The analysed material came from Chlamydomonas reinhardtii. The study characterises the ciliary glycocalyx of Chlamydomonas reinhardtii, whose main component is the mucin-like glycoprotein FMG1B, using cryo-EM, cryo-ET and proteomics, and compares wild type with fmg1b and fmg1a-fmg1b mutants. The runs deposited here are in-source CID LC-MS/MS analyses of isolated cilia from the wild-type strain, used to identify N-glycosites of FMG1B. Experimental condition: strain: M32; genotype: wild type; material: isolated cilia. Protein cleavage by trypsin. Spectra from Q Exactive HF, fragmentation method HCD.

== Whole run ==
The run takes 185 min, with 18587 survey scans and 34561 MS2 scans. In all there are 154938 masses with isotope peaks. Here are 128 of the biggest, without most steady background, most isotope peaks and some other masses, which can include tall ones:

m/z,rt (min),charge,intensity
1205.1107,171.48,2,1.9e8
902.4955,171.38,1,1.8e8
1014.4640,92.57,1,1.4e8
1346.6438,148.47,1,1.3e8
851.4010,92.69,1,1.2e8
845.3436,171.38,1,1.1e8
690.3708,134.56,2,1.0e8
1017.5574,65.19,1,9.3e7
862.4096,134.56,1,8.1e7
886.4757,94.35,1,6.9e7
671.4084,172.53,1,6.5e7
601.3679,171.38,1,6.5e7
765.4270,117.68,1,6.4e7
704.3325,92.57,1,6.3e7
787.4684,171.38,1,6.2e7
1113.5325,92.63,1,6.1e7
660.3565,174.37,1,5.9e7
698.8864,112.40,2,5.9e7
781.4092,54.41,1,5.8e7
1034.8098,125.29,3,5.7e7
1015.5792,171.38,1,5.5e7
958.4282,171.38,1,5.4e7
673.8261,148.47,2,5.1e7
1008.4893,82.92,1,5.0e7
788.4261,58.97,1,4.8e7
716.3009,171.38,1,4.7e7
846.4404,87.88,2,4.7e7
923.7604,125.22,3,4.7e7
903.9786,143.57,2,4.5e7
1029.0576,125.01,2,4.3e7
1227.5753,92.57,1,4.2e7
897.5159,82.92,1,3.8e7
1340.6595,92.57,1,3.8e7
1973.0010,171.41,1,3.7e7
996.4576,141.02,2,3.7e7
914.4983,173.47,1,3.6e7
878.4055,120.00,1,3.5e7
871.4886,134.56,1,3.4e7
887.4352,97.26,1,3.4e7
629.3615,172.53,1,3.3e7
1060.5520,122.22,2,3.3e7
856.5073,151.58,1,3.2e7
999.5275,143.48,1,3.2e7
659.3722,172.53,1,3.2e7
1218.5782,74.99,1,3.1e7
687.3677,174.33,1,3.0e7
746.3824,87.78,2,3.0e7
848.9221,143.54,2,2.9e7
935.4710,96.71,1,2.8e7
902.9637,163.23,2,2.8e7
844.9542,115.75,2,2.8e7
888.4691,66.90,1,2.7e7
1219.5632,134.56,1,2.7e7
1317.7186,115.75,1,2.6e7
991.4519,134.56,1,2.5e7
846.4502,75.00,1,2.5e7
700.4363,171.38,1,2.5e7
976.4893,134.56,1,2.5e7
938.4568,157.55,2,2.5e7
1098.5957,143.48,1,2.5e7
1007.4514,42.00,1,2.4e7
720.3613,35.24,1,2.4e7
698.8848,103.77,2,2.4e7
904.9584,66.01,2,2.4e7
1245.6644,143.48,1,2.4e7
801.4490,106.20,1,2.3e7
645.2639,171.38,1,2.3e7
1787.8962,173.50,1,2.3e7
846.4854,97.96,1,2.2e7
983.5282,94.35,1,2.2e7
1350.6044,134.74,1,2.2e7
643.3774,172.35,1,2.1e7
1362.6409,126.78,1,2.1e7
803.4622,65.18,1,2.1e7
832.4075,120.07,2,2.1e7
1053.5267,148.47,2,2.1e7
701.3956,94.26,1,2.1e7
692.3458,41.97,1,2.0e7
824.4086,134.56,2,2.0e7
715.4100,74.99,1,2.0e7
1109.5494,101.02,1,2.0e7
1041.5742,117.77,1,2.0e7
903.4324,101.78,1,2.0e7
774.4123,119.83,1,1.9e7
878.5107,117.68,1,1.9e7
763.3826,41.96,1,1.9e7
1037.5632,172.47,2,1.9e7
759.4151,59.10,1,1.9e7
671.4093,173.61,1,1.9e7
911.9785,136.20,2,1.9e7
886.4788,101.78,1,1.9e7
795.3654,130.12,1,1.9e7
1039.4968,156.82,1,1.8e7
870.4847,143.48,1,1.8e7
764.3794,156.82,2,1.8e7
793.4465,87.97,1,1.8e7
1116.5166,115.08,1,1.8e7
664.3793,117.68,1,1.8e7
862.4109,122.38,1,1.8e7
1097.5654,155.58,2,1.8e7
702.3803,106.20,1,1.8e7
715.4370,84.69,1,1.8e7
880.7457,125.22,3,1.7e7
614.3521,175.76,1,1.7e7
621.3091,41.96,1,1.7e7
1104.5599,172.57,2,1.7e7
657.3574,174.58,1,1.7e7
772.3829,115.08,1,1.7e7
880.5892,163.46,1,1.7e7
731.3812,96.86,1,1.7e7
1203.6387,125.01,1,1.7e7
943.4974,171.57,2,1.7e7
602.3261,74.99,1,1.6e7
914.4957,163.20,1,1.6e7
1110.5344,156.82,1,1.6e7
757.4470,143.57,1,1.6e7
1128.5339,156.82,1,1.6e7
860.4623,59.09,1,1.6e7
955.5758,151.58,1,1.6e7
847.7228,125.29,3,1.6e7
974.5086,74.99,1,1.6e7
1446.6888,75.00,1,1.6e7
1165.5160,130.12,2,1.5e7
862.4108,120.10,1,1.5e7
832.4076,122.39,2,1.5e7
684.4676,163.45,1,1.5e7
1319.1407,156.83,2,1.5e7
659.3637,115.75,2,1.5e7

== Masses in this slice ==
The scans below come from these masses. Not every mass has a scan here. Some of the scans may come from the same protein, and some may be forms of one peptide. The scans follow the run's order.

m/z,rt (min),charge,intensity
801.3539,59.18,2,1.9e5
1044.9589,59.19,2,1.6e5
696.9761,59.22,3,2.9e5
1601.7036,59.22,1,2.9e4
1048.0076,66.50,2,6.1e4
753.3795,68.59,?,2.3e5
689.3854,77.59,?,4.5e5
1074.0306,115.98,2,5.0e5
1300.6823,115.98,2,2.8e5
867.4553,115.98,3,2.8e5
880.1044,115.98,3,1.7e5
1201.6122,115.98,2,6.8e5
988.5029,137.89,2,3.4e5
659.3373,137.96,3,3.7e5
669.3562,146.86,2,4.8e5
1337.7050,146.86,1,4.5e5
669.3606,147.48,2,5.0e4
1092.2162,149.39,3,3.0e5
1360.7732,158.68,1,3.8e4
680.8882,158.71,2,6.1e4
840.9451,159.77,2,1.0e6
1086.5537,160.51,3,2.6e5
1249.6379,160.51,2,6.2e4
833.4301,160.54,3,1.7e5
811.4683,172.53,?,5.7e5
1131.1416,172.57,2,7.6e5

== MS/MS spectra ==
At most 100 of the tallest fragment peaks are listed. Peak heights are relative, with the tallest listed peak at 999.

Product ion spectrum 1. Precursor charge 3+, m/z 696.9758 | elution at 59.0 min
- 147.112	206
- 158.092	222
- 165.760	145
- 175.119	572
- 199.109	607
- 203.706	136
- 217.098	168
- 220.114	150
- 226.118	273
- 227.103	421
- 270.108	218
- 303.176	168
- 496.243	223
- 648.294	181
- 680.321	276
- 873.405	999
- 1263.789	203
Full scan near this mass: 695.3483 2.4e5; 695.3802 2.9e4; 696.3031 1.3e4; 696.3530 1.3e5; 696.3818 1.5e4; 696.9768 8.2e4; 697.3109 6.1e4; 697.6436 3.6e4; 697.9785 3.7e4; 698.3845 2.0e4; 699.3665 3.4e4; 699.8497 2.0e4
Peak identities:
175.119  y1 +R
303.176  y2 +Q
648.294  y5 +SEE
873.405  y7 +PQ
227.103  b2 +PE
158.092  y1-NH3
199.109  a2
226.118  int PQ
270.108  int PDG
Best hit: PEFNPDGSEKDPQSEEQR
Match confidence: high
Protein: Flagellar associated protein (CHLRE_14g614850v5, A0A2K3CXH6)

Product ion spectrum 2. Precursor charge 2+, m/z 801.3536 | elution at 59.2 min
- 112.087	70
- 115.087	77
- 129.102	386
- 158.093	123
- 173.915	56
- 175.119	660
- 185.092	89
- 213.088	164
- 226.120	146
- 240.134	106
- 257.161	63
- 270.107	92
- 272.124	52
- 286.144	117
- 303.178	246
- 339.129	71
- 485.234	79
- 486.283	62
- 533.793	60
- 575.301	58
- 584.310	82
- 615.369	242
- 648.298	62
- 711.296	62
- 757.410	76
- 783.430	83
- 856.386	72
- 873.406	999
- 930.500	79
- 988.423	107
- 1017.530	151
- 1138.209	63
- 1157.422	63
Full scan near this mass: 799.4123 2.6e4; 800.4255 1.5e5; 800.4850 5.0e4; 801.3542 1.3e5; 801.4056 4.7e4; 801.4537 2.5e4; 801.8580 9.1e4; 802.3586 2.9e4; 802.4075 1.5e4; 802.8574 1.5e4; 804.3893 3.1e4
Against scan 1, this peptide measures about 487.21 Da lighter. Shared peaks include scan 1's y1, y2, y5 and y7.
Peak identities:
175.119  y1 +R
303.178  y2 +Q
648.298  y5 +SEE
873.406  y7 +PQ
988.423  y8 +D
213.088  b2 +PD
270.107  b3 +G
158.093  y1-NH3
856.386  y7-NH3
339.129  b4-H2O
711.296  b7-H2O
185.092  a2
226.120  int PQ
112.087  Imm-R-NH3
Best hit: PDGSEKDPQSEEQR
Match confidence: very high
Protein: Flagellar associated protein (CHLRE_14g614850v5, A0A2K3CXH6)

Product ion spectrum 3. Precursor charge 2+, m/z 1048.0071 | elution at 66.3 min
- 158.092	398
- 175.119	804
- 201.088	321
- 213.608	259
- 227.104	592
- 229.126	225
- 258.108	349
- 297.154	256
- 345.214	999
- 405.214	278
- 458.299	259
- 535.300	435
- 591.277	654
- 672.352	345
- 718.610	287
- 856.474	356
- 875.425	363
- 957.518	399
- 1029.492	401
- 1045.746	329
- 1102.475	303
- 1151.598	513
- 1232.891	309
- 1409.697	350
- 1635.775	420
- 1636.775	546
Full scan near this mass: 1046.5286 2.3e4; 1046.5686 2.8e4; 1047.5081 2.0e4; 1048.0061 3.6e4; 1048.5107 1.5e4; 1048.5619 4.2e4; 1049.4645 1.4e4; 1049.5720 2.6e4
Peak identities:
175.119  y1 +R
535.300  y5
672.352  y6 +H
856.474  y8 +AL
957.518  y9 +T
1151.598  y11 +GH
1409.697  y13 +EE
1635.775  y15 +PE
875.425  y16 2+ +N
158.092  y1-NH3
229.126  y2-NH3
227.104  int PE
1636.775  y15 isotope
Best hit: KSENPEEEGHTALHFAAAR picked at isotope +1
Match confidence: very high
Protein: Flagellar associated protein (CHLRE_14g614850v5, A0A2K3CXH6)

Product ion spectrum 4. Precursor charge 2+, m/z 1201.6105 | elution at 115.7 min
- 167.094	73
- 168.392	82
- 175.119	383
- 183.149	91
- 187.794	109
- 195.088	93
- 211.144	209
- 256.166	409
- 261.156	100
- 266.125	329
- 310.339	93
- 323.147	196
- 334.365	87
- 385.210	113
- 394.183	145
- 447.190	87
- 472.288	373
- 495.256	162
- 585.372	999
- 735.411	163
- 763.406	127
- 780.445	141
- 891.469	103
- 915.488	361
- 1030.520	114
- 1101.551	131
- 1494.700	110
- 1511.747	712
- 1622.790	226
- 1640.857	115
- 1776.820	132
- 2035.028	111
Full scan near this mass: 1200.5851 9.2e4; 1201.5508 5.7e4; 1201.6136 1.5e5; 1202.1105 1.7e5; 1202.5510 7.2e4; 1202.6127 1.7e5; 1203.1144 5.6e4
Peak identities:
175.119  y1 +R
472.288  y4 +PLS
585.372  y5 +I
915.488  y9
1030.520  y10 +D
1101.551  y11 +A
1511.747  y15
256.166  b3 +AAL
763.406  b8
891.469  b9 +Q
1622.790  y16-NH3
735.411  a8
167.094  int GH-CO
183.149  int IP-CO
195.088  int GH
211.144  int IP
266.125  int HQ
323.147  int GHQ
394.183  int AGHQ
Best hit: AALLEAGHQPNQAADTGGDIPLSR
Match confidence: high
Protein: Flagellar associated protein (CHLRE_14g614850v5, A0A2K3CXH6)

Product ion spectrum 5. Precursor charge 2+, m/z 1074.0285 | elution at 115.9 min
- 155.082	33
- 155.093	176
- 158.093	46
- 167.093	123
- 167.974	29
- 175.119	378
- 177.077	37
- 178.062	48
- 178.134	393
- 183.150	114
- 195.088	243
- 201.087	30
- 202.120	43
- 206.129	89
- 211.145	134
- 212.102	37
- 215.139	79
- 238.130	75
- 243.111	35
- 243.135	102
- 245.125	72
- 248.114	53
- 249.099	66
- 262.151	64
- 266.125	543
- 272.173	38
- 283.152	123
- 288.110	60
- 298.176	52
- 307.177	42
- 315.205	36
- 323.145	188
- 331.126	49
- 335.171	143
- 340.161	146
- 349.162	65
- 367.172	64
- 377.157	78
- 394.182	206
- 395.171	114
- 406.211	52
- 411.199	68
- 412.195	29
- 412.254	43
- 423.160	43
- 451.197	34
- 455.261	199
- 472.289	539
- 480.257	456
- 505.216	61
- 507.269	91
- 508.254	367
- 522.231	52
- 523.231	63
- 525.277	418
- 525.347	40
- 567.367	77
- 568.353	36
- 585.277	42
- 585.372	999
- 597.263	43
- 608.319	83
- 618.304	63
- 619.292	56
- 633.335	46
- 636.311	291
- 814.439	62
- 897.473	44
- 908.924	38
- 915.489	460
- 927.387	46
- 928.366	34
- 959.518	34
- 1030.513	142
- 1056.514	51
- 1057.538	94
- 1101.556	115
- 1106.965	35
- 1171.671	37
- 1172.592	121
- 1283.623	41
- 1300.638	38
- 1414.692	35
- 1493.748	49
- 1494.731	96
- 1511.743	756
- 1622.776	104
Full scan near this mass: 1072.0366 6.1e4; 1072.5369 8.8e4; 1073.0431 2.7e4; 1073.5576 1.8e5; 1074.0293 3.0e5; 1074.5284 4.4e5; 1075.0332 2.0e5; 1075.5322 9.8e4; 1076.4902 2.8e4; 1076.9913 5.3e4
Compared with scan 4, the neutral mass is about 255.16 Da lighter. The two peak together, so the shorter may have broken off the longer in the ion source. The peaks in common include scan 4's y1, y4, y5, y9, y10, y11 and y15. Shifted by that mass: that scan's b8 to 508.254 (b5 here), b9 to 636.311 (b6 here).
Peak identities:
175.119  y1 +R
262.151  y2 +S
472.289  y4 +PL
585.372  y5 +I
814.439  y8 +GGD
915.489  y9 +T
1030.513  y10 +D
1101.556  y11 +A
1172.592  y12 +A
1300.638  y13 +Q
1414.692  y14 +N
1511.743  y15 +P
243.135  b2 +LE
508.254  b5 +AGH
636.311  b6 +Q
158.093  y1-NH3
245.125  y2-NH3
455.261  y4-NH3
567.367  y5-H2O
568.353  y5-NH3
897.473  y9-H2O
1283.623  y13-NH3
1493.748  y15-H2O
1494.731  y15-NH3
1622.776  y16-NH3
908.924  y18-NH3 2+
618.304  b6-H2O
215.139  a2
480.257  a5
608.319  a6
167.093  int GH-CO
183.150  int IP-CO
195.088  int GH
201.087  int EA
211.145  int IP
212.102  int PN
238.130  int HQ-CO
243.111  int NQ
266.125  int HQ
298.176  int PLS
323.145  int GHQ
331.126  int DTGG
340.161  int QPN
394.182  int AGHQ
395.171  int EAGH
411.199  int PNQA
597.263  int PNQAAD
Best hit: LEAGHQPNQAADTGGDIPLSR
Match confidence: very high
Protein: Flagellar associated protein (CHLRE_14g614850v5, A0A2K3CXH6)

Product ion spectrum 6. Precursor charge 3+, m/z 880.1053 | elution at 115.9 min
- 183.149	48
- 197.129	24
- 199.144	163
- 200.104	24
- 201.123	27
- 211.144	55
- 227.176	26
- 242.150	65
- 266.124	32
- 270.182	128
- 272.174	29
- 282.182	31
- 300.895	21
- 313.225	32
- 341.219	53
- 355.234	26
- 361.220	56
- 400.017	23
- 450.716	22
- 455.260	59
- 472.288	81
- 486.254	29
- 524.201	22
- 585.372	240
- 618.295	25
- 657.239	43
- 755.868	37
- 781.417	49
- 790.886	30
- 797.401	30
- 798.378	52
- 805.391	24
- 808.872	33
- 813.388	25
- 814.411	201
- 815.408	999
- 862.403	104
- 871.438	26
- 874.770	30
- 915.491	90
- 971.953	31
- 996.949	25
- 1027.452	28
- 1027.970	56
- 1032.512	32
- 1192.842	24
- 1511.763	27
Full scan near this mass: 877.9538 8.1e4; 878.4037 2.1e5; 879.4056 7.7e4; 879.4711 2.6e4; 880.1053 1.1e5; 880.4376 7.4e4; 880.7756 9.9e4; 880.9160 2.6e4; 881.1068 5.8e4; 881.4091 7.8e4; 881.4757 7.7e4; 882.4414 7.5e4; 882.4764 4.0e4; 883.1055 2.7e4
Peak identities:
472.288  y4
585.372  y5 +I
915.491  y9
199.144  b2 +VV
270.182  b3 +A
341.219  b4 +A
862.403  b17 2+
455.260  y4-NH3
313.225  a4
242.150  int VAA
266.124  int AGH
355.234  int VAAL
Best hit: VVAALLEAGHQPNQAADTGGDIPLSR, carrying a calcium ion in place of two protons (+37.947 Da) at an undetermined site
Match confidence: low
Protein: Flagellar associated protein (CHLRE_14g614850v5, A0A2K3CXH6), if the peptide is right

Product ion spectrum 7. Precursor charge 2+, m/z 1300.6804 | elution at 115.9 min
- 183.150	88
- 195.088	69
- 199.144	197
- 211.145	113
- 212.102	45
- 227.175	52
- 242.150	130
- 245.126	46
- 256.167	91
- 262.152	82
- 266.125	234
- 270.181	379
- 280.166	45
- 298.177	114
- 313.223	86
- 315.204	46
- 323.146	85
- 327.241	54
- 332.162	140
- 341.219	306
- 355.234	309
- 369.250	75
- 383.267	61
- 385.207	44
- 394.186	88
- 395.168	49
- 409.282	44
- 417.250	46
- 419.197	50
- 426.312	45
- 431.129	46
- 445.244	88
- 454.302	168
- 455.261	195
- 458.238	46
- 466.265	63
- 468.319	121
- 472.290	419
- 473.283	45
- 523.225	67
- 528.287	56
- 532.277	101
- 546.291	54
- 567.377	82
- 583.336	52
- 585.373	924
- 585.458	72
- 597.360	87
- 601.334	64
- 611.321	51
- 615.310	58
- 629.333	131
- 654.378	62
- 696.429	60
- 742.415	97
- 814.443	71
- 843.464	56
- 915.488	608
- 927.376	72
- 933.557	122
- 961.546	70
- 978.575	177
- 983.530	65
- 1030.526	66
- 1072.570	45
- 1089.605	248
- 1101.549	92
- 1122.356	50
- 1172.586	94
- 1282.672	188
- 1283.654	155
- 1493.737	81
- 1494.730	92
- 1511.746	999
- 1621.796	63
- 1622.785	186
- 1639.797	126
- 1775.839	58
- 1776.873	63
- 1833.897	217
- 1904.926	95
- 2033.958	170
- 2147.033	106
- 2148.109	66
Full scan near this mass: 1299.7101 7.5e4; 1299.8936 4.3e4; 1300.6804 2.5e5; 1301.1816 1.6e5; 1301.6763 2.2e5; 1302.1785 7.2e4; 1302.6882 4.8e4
Relative to scan 4, the neutral mass is about 198.14 Da heavier. The two peak together, so the shorter may have broken off the longer in the ion source. Recurring here: scan 4's y4, y5, y9, y10, y11 and y15. Shifted by that mass: scan 4's b3 to 454.302 (b5 here), b8 to 961.546 (b10 here), b9 to 1089.605 (b11 here).
Peak identities:
262.152  y2 +SR
472.290  y4 +PL
585.373  y5 +I
814.443  y8 +GGD
915.488  y9 +T
1030.526  y10 +D
1101.549  y11 +A
1172.586  y12 +A
1511.746  y15 +PNQ
1639.797  y16 +Q
1776.873  y17 +H
1833.897  y18 +G
1904.926  y19 +A
2033.958  y20 +E
2147.033  y21 +L
199.144  b2 +VV
270.181  b3 +A
341.219  b4 +A
454.302  b5 +L
567.377  b6 +L
696.429  b7 +E
961.546  b10 +AGH
1089.605  b11 +Q
245.126  y2-NH3
455.261  y4-NH3
1493.737  y15-H2O
1494.730  y15-NH3
1621.796  y16-H2O
1622.785  y16-NH3
1072.570  b11-NH3
1282.672  b13-H2O
1283.654  b13-NH3
313.223  a4
933.557  a10
183.150  int IP-CO
195.088  int GH
211.145  int IP
212.102  int PN
227.175  int LL
242.150  int VAA
256.167  int AAL
266.125  int HQ
280.166  int PLS-H2O
298.177  int PLS
323.146  int GHQ
355.234  int VAAL
369.250  int AALL
394.186  int AGHQ
395.168  int EAGH
Best hit: VVAALLEAGHQPNQAADTGGDIPLSR
Match confidence: very high
Protein: Flagellar associated protein (CHLRE_14g614850v5, A0A2K3CXH6)

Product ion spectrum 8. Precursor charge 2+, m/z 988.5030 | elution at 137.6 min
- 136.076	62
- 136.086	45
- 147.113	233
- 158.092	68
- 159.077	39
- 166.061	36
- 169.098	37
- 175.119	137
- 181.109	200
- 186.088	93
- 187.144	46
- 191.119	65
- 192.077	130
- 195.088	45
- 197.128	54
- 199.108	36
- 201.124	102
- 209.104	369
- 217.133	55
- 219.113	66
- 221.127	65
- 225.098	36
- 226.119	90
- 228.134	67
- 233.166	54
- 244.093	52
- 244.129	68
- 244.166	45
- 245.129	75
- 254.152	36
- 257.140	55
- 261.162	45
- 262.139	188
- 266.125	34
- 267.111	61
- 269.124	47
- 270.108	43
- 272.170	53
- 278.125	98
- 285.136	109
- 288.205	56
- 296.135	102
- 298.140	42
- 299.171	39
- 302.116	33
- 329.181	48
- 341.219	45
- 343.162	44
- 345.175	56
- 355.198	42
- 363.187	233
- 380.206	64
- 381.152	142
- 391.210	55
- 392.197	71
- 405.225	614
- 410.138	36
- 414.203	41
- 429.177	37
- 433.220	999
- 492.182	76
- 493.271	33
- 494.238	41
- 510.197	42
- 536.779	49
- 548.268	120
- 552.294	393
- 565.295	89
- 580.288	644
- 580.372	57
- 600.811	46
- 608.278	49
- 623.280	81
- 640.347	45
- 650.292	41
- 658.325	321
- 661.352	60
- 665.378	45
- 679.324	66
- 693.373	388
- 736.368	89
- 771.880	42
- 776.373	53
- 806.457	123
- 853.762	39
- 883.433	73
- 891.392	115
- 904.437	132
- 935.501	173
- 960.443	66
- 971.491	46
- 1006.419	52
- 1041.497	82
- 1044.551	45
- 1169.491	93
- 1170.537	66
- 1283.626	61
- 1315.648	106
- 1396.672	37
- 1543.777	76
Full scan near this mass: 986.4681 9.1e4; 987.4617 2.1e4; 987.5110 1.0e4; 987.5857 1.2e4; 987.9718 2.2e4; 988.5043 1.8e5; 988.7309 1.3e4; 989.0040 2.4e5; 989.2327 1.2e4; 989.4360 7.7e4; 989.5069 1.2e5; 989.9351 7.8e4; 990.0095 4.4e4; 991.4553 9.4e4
Peak identities:
147.113  y1 +K
262.139  y2 +D
363.187  y3 +T
548.268  y5 +NA
661.352  y6 +I
776.373  y7 +D
904.437  y9 +GA
1041.497  y10 +H
1170.537  y11 +E
1283.626  y12 +L
1543.777  y14 +FL
433.220  b4
580.288  b5 +F
693.373  b6 +L
806.457  b7 +L
935.501  b8 +E
536.779  b9 2+ +H
565.295  b10 2+ +G
600.811  b11 2+ +A
1315.648  b12 +D
658.325  b12 2+
244.129  y2-H2O
345.175  y3-H2O
197.128  a2
405.225  a4
552.294  a5
665.378  a6
158.092  int NA-CO
181.109  int AH-CO
186.088  int NA
195.088  int HG
209.104  int AH
228.134  int IN
233.166  int FL-CO
244.093  int GAD
257.140  int HF-CO
261.162  int FL
266.125  int HGA
267.111  int EH
285.136  int HF
299.171  int INA
343.162  int DIN
381.152  int HGAD
Best hit: (-17.03)-QIAHFLLEHGADINATDK
Match confidence: very high
Protein: Flagellar associated protein (CHLRE_14g614850v5, A0A2K3CXH6)

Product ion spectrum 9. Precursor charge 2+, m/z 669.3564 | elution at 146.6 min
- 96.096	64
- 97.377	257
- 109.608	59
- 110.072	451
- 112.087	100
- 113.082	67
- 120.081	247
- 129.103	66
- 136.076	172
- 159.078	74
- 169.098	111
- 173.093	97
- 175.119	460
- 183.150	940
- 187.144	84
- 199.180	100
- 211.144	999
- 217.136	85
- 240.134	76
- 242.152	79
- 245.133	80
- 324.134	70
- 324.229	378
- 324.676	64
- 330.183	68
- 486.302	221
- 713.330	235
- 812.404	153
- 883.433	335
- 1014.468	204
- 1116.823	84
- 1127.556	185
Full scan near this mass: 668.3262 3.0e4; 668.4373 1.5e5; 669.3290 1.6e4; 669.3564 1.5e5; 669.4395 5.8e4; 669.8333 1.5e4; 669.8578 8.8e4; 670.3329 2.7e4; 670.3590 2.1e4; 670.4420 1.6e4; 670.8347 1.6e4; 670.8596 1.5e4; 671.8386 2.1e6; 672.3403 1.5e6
Peak identities:
175.119  y1 +R
713.330  y6
812.404  y7 +V
883.433  y8 +A
1014.468  y9 +M
1127.556  y10 +L
211.144  b2 +PL
324.229  b3 +L
183.150  a2
159.078  int AS
217.136  int LM-CO
242.152  int AVA
245.133  int LM
110.072  Imm-H
112.087  Imm-R-NH3
Best hit: PLLMAVASHQDR
Match confidence: very high
Protein: Flagellar associated protein (CHLRE_14g614850v5, A0A2K3CXH6)

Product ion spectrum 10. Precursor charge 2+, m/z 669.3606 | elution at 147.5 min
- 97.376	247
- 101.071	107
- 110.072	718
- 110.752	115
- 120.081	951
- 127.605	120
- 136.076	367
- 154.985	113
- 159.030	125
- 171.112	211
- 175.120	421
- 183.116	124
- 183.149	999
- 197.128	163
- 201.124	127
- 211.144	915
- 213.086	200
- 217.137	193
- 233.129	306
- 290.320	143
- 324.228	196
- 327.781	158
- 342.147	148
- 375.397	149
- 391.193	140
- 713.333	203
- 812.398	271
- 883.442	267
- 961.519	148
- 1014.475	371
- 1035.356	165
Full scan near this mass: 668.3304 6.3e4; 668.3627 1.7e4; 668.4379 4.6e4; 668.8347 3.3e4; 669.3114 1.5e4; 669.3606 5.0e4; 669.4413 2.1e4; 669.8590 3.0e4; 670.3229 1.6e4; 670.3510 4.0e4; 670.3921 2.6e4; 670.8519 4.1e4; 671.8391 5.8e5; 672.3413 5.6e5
The same precursor as scan 9. Shared peaks include that scan's b2, b3, y1, y6, y7, y8 and y9.
Peak identities:
175.120  y1 +R
713.333  y6
812.398  y7 +V
883.442  y8 +A
1014.475  y9 +M
211.144  b2 +PL
324.228  b3 +L
183.149  a2
171.112  int AV
101.071  Imm-Q
110.072  Imm-H
Best hit: PLLMAVASHQDR
Match confidence: very high
Protein: Flagellar associated protein (CHLRE_14g614850v5, A0A2K3CXH6)

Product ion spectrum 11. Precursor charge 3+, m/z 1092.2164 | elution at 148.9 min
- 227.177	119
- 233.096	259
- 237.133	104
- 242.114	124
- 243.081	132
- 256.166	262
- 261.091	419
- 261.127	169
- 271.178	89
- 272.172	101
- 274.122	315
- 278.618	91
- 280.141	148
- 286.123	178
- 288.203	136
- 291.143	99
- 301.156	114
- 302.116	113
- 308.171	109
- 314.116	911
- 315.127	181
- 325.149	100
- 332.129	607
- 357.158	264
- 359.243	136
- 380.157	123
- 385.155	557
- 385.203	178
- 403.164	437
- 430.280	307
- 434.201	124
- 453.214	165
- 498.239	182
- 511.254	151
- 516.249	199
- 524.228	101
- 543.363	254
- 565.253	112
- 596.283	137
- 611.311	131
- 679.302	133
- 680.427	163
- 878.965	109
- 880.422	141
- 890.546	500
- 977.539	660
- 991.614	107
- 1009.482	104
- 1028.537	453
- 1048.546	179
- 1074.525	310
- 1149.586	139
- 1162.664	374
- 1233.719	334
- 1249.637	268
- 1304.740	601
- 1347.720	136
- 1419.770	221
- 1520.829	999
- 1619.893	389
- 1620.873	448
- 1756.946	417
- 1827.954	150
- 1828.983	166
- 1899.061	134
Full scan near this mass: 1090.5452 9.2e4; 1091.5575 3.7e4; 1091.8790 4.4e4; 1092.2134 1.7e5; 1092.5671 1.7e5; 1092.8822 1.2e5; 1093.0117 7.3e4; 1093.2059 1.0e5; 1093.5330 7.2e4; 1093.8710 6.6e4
Peak identities:
288.203  y2 +LR
359.243  y3 +A
430.280  y4 +A
543.363  y5 +L
680.427  y6 +H
890.546  y8 +PL
991.614  y9 +T
1162.664  y11 +GN
1233.719  y12 +A
1304.740  y13 +A
1419.770  y14 +D
1520.829  y15 +T
1619.893  y16 +V
1756.946  y17 +H
878.965  y17 2+
1827.954  y18 +A
1149.586  y24 2+
1249.637  y26 2+ +AE
261.091  b2 +EM
332.129  b3 +A
403.164  b4 +A
516.249  b5 +L
271.178  y2-NH3
243.081  b2-H2O
314.116  b3-H2O
385.155  b4-H2O
498.239  b5-H2O
611.311  b6-H2O
233.096  a2
227.177  int LL
237.133  int HV
256.166  int AAL
261.127  int LM(+15.99)
274.122  int MAA
280.141  int AAH
286.123  int PGM
308.171  int AHV
357.158  int PGMA
565.253  int PGMAAH
Best hit: EMAALLM(+15.99)AEGGPGMAAHVTDAAGNTPLHLAALR picked at isotope +1
Match confidence: very high
Protein: Flagellar associated protein (CHLRE_14g614850v5, A0A2K3CXH6)

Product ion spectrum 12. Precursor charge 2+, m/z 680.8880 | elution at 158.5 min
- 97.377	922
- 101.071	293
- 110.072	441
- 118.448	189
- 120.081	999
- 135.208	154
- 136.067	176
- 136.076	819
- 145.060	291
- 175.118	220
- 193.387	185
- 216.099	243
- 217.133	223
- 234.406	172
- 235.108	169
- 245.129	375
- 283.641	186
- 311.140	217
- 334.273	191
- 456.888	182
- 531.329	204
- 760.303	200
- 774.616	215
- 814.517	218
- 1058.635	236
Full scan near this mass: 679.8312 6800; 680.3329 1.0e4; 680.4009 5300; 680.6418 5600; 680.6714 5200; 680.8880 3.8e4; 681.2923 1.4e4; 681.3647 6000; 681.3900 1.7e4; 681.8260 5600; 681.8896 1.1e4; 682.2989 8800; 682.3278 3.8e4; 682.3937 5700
Peak identities:
175.118  y1 +R
531.329  y5
814.517  y8 +LAV
1058.635  y10 +PF
145.060  b2 +SG
216.099  b3 +A
120.081  Imm-F
Best hit: SGASPFLAVLVSGR
Match confidence: high
Protein: Flagellar associated protein (CHLRE_14g614850v5, A0A2K3CXH6)

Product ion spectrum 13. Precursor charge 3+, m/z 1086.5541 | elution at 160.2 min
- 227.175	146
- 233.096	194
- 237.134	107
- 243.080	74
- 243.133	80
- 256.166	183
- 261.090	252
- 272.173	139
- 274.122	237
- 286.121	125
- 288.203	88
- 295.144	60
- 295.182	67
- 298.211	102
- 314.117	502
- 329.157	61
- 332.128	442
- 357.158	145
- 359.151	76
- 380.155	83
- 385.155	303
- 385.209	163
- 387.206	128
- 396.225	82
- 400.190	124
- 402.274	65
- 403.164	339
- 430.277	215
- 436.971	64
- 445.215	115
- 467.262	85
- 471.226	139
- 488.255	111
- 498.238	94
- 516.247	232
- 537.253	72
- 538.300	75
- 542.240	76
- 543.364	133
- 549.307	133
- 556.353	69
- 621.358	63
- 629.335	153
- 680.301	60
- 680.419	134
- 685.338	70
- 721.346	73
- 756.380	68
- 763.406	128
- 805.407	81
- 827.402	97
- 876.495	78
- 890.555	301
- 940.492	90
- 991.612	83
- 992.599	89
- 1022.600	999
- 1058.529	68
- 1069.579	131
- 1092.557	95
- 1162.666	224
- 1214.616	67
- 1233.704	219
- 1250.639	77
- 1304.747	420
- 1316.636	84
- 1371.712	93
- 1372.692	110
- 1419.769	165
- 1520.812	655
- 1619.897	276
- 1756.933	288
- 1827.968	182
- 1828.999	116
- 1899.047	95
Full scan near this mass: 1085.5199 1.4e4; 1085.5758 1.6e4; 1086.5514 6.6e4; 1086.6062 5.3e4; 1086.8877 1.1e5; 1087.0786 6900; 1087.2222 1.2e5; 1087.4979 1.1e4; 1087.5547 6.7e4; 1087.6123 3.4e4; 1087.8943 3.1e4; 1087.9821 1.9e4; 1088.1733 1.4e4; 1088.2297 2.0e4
Peak identities:
288.203  y2 +LR
430.277  y4 +AA
543.364  y5 +L
680.419  y6 +H
890.555  y8 +PL
991.612  y9 +T
1162.666  y11 +GN
1233.704  y12 +A
1304.747  y13 +A
1419.769  y14 +D
1520.812  y15 +T
1619.897  y16 +V
1756.933  y17 +H
1827.968  y18 +A
1899.047  y19 +A
1092.557  y22 2+ +PGM
1371.712  y28 2+
261.090  b2 +EM
332.128  b3 +A
403.164  b4 +A
516.247  b5 +L
629.335  b6 +L
243.080  b2-H2O
314.117  b3-H2O
385.155  b4-H2O
498.238  b5-H2O
233.096  a2
488.255  a5
227.175  int LL
237.134  int HV
256.166  int AAL
274.122  int MAA
286.121  int PGM
298.211  int ALL
357.158  int PGMA
387.206  int MAAL
445.215  int LMAE
Best hit: EMAALLMAEGGPGMAAHVTDAAGNTPLHLAALR
Match confidence: very high
Protein: Flagellar associated protein (CHLRE_14g614850v5, A0A2K3CXH6)

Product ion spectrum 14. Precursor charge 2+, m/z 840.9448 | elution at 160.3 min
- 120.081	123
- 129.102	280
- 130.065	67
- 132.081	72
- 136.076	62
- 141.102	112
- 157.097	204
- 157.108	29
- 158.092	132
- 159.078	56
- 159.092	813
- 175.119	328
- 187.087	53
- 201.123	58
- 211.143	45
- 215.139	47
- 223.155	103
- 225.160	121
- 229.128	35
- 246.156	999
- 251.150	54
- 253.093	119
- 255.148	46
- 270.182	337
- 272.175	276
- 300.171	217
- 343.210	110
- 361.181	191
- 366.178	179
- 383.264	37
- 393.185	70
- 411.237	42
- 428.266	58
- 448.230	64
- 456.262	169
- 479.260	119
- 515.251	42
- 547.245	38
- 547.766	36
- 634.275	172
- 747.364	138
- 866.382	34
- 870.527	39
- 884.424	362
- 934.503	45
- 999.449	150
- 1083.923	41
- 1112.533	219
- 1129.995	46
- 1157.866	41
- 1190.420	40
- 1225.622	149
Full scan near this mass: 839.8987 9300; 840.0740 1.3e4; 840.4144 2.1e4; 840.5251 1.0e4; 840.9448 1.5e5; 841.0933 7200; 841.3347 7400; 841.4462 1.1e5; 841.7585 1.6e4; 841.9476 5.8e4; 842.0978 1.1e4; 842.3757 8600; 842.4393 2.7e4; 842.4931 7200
Peak identities:
175.119  y1 +R
246.156  y2 +A
361.181  y3 +D
547.245  y5 +AD
634.275  y6 +S
747.364  y7 +I
884.424  y8 +H
999.449  y9 +D
1112.533  y10 +L
1225.622  y11 +I
157.097  b2 +GV
270.182  b3 +L
456.262  b4 +W
934.503  b8
157.108  y1-H2O
158.092  y1-NH3
229.128  y2-NH3
547.766  y10-H2O 2+
129.102  a2
428.266  a4
159.078  int SA
201.123  int IS
223.155  int HI-CO
251.150  int HI
253.093  int DH
272.175  int LW-CO
300.171  int LW
366.178  int LDH
479.260  int ILDH
159.092  Imm-W
Best hit: GVLWILDHISADDAR
Match confidence: very high
Protein: Flagellar associated protein (CHLRE_14g614850v5, A0A2K3CXH6)

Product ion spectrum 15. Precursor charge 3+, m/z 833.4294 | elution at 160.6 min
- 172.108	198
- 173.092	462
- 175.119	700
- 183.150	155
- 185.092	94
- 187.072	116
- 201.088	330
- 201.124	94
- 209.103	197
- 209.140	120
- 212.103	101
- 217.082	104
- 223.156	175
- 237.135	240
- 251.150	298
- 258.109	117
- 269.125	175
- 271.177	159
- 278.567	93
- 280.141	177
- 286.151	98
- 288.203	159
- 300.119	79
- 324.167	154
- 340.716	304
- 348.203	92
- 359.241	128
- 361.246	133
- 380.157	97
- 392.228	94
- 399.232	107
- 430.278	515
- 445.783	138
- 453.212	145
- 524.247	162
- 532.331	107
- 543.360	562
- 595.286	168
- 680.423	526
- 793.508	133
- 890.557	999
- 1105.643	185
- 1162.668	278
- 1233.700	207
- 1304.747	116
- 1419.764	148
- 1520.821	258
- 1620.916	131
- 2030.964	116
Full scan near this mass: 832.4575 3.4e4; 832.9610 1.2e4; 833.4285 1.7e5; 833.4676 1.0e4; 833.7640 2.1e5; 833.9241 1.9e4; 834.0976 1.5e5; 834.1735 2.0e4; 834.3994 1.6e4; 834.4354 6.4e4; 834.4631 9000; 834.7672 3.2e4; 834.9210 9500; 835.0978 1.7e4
Against scan 13, the neutral mass is about 759.37 Da lighter. Shared peaks include scan 13's y5, y6, y8, y11, y12, y13, y14 and y15.
Peak identities:
175.119  y1 +R
288.203  y2 +L
359.241  y3 +A
430.278  y4 +A
543.360  y5 +L
680.423  y6 +H
340.716  y6 2+
793.508  y7 +L
890.557  y8 +P
445.783  y8 2+
1105.643  y10 +NT
1162.668  y11 +G
1233.700  y12 +A
1304.747  y13 +A
1419.764  y14 +D
1520.821  y15 +T
201.088  b2 +AE
258.109  b3 +G
271.177  y2-NH3
173.092  a2
187.072  int EG
201.124  int VT
209.103  int AH
209.140  int HV-CO
212.103  int GGP
217.082  int TD
223.156  int LH-CO
237.135  int HV
251.150  int LH
269.125  int GGPG
280.141  int AAH
348.203  int PLH
453.212  int HVTD
Best hit: AEGGPGMAAHVTDAAGNTPLHLAALR
Match confidence: very high
Protein: Flagellar associated protein (CHLRE_14g614850v5, A0A2K3CXH6)

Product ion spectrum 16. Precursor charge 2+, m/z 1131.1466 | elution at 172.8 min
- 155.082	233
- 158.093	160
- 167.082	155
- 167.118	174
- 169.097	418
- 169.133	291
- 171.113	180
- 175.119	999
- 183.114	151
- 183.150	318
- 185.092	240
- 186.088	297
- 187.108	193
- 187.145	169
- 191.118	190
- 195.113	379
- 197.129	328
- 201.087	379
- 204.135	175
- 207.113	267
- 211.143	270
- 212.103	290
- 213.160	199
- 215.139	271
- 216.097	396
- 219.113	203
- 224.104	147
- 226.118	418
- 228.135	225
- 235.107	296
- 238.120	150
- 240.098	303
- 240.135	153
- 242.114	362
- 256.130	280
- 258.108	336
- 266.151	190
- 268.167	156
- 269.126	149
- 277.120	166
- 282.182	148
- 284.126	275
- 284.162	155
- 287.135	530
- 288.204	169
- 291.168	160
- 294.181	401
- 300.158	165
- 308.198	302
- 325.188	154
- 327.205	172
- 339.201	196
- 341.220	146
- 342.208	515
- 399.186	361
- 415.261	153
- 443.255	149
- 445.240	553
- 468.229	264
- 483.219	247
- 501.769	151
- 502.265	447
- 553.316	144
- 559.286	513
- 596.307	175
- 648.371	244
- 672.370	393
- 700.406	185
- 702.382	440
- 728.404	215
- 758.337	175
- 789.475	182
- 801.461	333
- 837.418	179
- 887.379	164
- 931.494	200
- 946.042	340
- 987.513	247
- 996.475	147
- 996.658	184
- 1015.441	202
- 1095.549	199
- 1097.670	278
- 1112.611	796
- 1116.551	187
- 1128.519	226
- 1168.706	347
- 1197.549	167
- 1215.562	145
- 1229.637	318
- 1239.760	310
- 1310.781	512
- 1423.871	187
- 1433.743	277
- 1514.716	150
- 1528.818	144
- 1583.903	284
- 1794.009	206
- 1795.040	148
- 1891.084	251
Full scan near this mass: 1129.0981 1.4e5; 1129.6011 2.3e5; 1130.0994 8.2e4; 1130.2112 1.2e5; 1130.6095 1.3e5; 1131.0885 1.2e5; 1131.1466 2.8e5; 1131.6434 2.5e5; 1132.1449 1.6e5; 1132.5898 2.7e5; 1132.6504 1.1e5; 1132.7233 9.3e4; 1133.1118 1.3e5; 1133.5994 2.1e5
Peak identities:
175.119  y1 +R
288.204  y2 +L
1097.670  y11
1168.706  y12 +A
1239.760  y13 +A
1310.781  y14 +A
1423.871  y15 +L
1583.903  y16 +C(+57.02)
1794.009  y18 +PL
1891.084  y19 +P
946.042  y19 2+
258.108  b2 +EQ
158.093  y1-NH3
342.208  y3-NH3
240.098  b2-H2O
Best hit: EQIPPLC(+57.02)LAAATGSLPVLAALR
Match confidence: very high
Protein: Flagellar associated protein (CHLRE_14g614850v5, A0A2K3CXH6)

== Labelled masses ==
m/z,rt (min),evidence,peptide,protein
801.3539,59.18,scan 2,PDGSEKDPQSEEQR,Flagellar associated protein (A0A2K3CXH6)
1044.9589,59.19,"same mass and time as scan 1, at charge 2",PEFNPDGSEKDPQSEEQR,Flagellar associated protein (A0A2K3CXH6)
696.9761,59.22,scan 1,PEFNPDGSEKDPQSEEQR,Flagellar associated protein (A0A2K3CXH6)
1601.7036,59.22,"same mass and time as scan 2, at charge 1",PDGSEKDPQSEEQR,Flagellar associated protein (A0A2K3CXH6)
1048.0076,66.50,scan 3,KSENPEEEGHTALHFAAAR picked at isotope +1,Flagellar associated protein (A0A2K3CXH6)
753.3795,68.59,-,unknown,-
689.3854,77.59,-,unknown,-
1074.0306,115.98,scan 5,LEAGHQPNQAADTGGDIPLSR,Flagellar associated protein (A0A2K3CXH6)
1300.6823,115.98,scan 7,VVAALLEAGHQPNQAADTGGDIPLSR,Flagellar associated protein (A0A2K3CXH6)
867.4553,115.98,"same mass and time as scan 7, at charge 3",VVAALLEAGHQPNQAADTGGDIPLSR,Flagellar associated protein (A0A2K3CXH6)
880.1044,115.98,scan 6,"VVAALLEAGHQPNQAADTGGDIPLSR, carrying a calcium ion in place of two protons (+37.947 Da) at an undetermined site (only a guess)","Flagellar associated protein (A0A2K3CXH6), if the peptide is right"
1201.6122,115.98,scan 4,AALLEAGHQPNQAADTGGDIPLSR,Flagellar associated protein (A0A2K3CXH6)
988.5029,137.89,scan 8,(-17.03)-QIAHFLLEHGADINATDK,Flagellar associated protein (A0A2K3CXH6)
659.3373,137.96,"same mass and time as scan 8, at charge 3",(-17.03)-QIAHFLLEHGADINATDK,Flagellar associated protein (A0A2K3CXH6)
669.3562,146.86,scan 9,PLLMAVASHQDR,Flagellar associated protein (A0A2K3CXH6)
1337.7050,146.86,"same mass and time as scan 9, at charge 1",PLLMAVASHQDR,Flagellar associated protein (A0A2K3CXH6)
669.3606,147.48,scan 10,PLLMAVASHQDR,Flagellar associated protein (A0A2K3CXH6)
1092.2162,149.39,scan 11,EMAALLM(+15.99)AEGGPGMAAHVTDAAGNTPLHLAALR picked at isotope +1,Flagellar associated protein (A0A2K3CXH6)
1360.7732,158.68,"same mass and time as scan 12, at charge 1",SGASPFLAVLVSGR,Flagellar associated protein (A0A2K3CXH6)
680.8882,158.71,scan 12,SGASPFLAVLVSGR,Flagellar associated protein (A0A2K3CXH6)
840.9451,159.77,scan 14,GVLWILDHISADDAR,Flagellar associated protein (A0A2K3CXH6)
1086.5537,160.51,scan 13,EMAALLMAEGGPGMAAHVTDAAGNTPLHLAALR,Flagellar associated protein (A0A2K3CXH6)
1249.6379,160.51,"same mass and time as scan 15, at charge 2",AEGGPGMAAHVTDAAGNTPLHLAALR,Flagellar associated protein (A0A2K3CXH6)
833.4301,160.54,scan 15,AEGGPGMAAHVTDAAGNTPLHLAALR,Flagellar associated protein (A0A2K3CXH6)
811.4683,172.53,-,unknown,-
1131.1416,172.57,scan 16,EQIPPLC(+57.02)LAAATGSLPVLAALR,Flagellar associated protein (A0A2K3CXH6)

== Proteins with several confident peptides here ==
- Scans 1, 2, 3, 4, 5, 7, 8, 9, 10, 11, 12, 13, 14, 15 and 16: 13 peptides of Flagellar associated protein (CHLRE_14g614850v5, A0A2K3CXH6). These scans cover residues 10-27, 64-82, 119-150, 254-275, 305-337, 383-397 and 410-447 of its 2057 residues. Scan 6 may belong here too.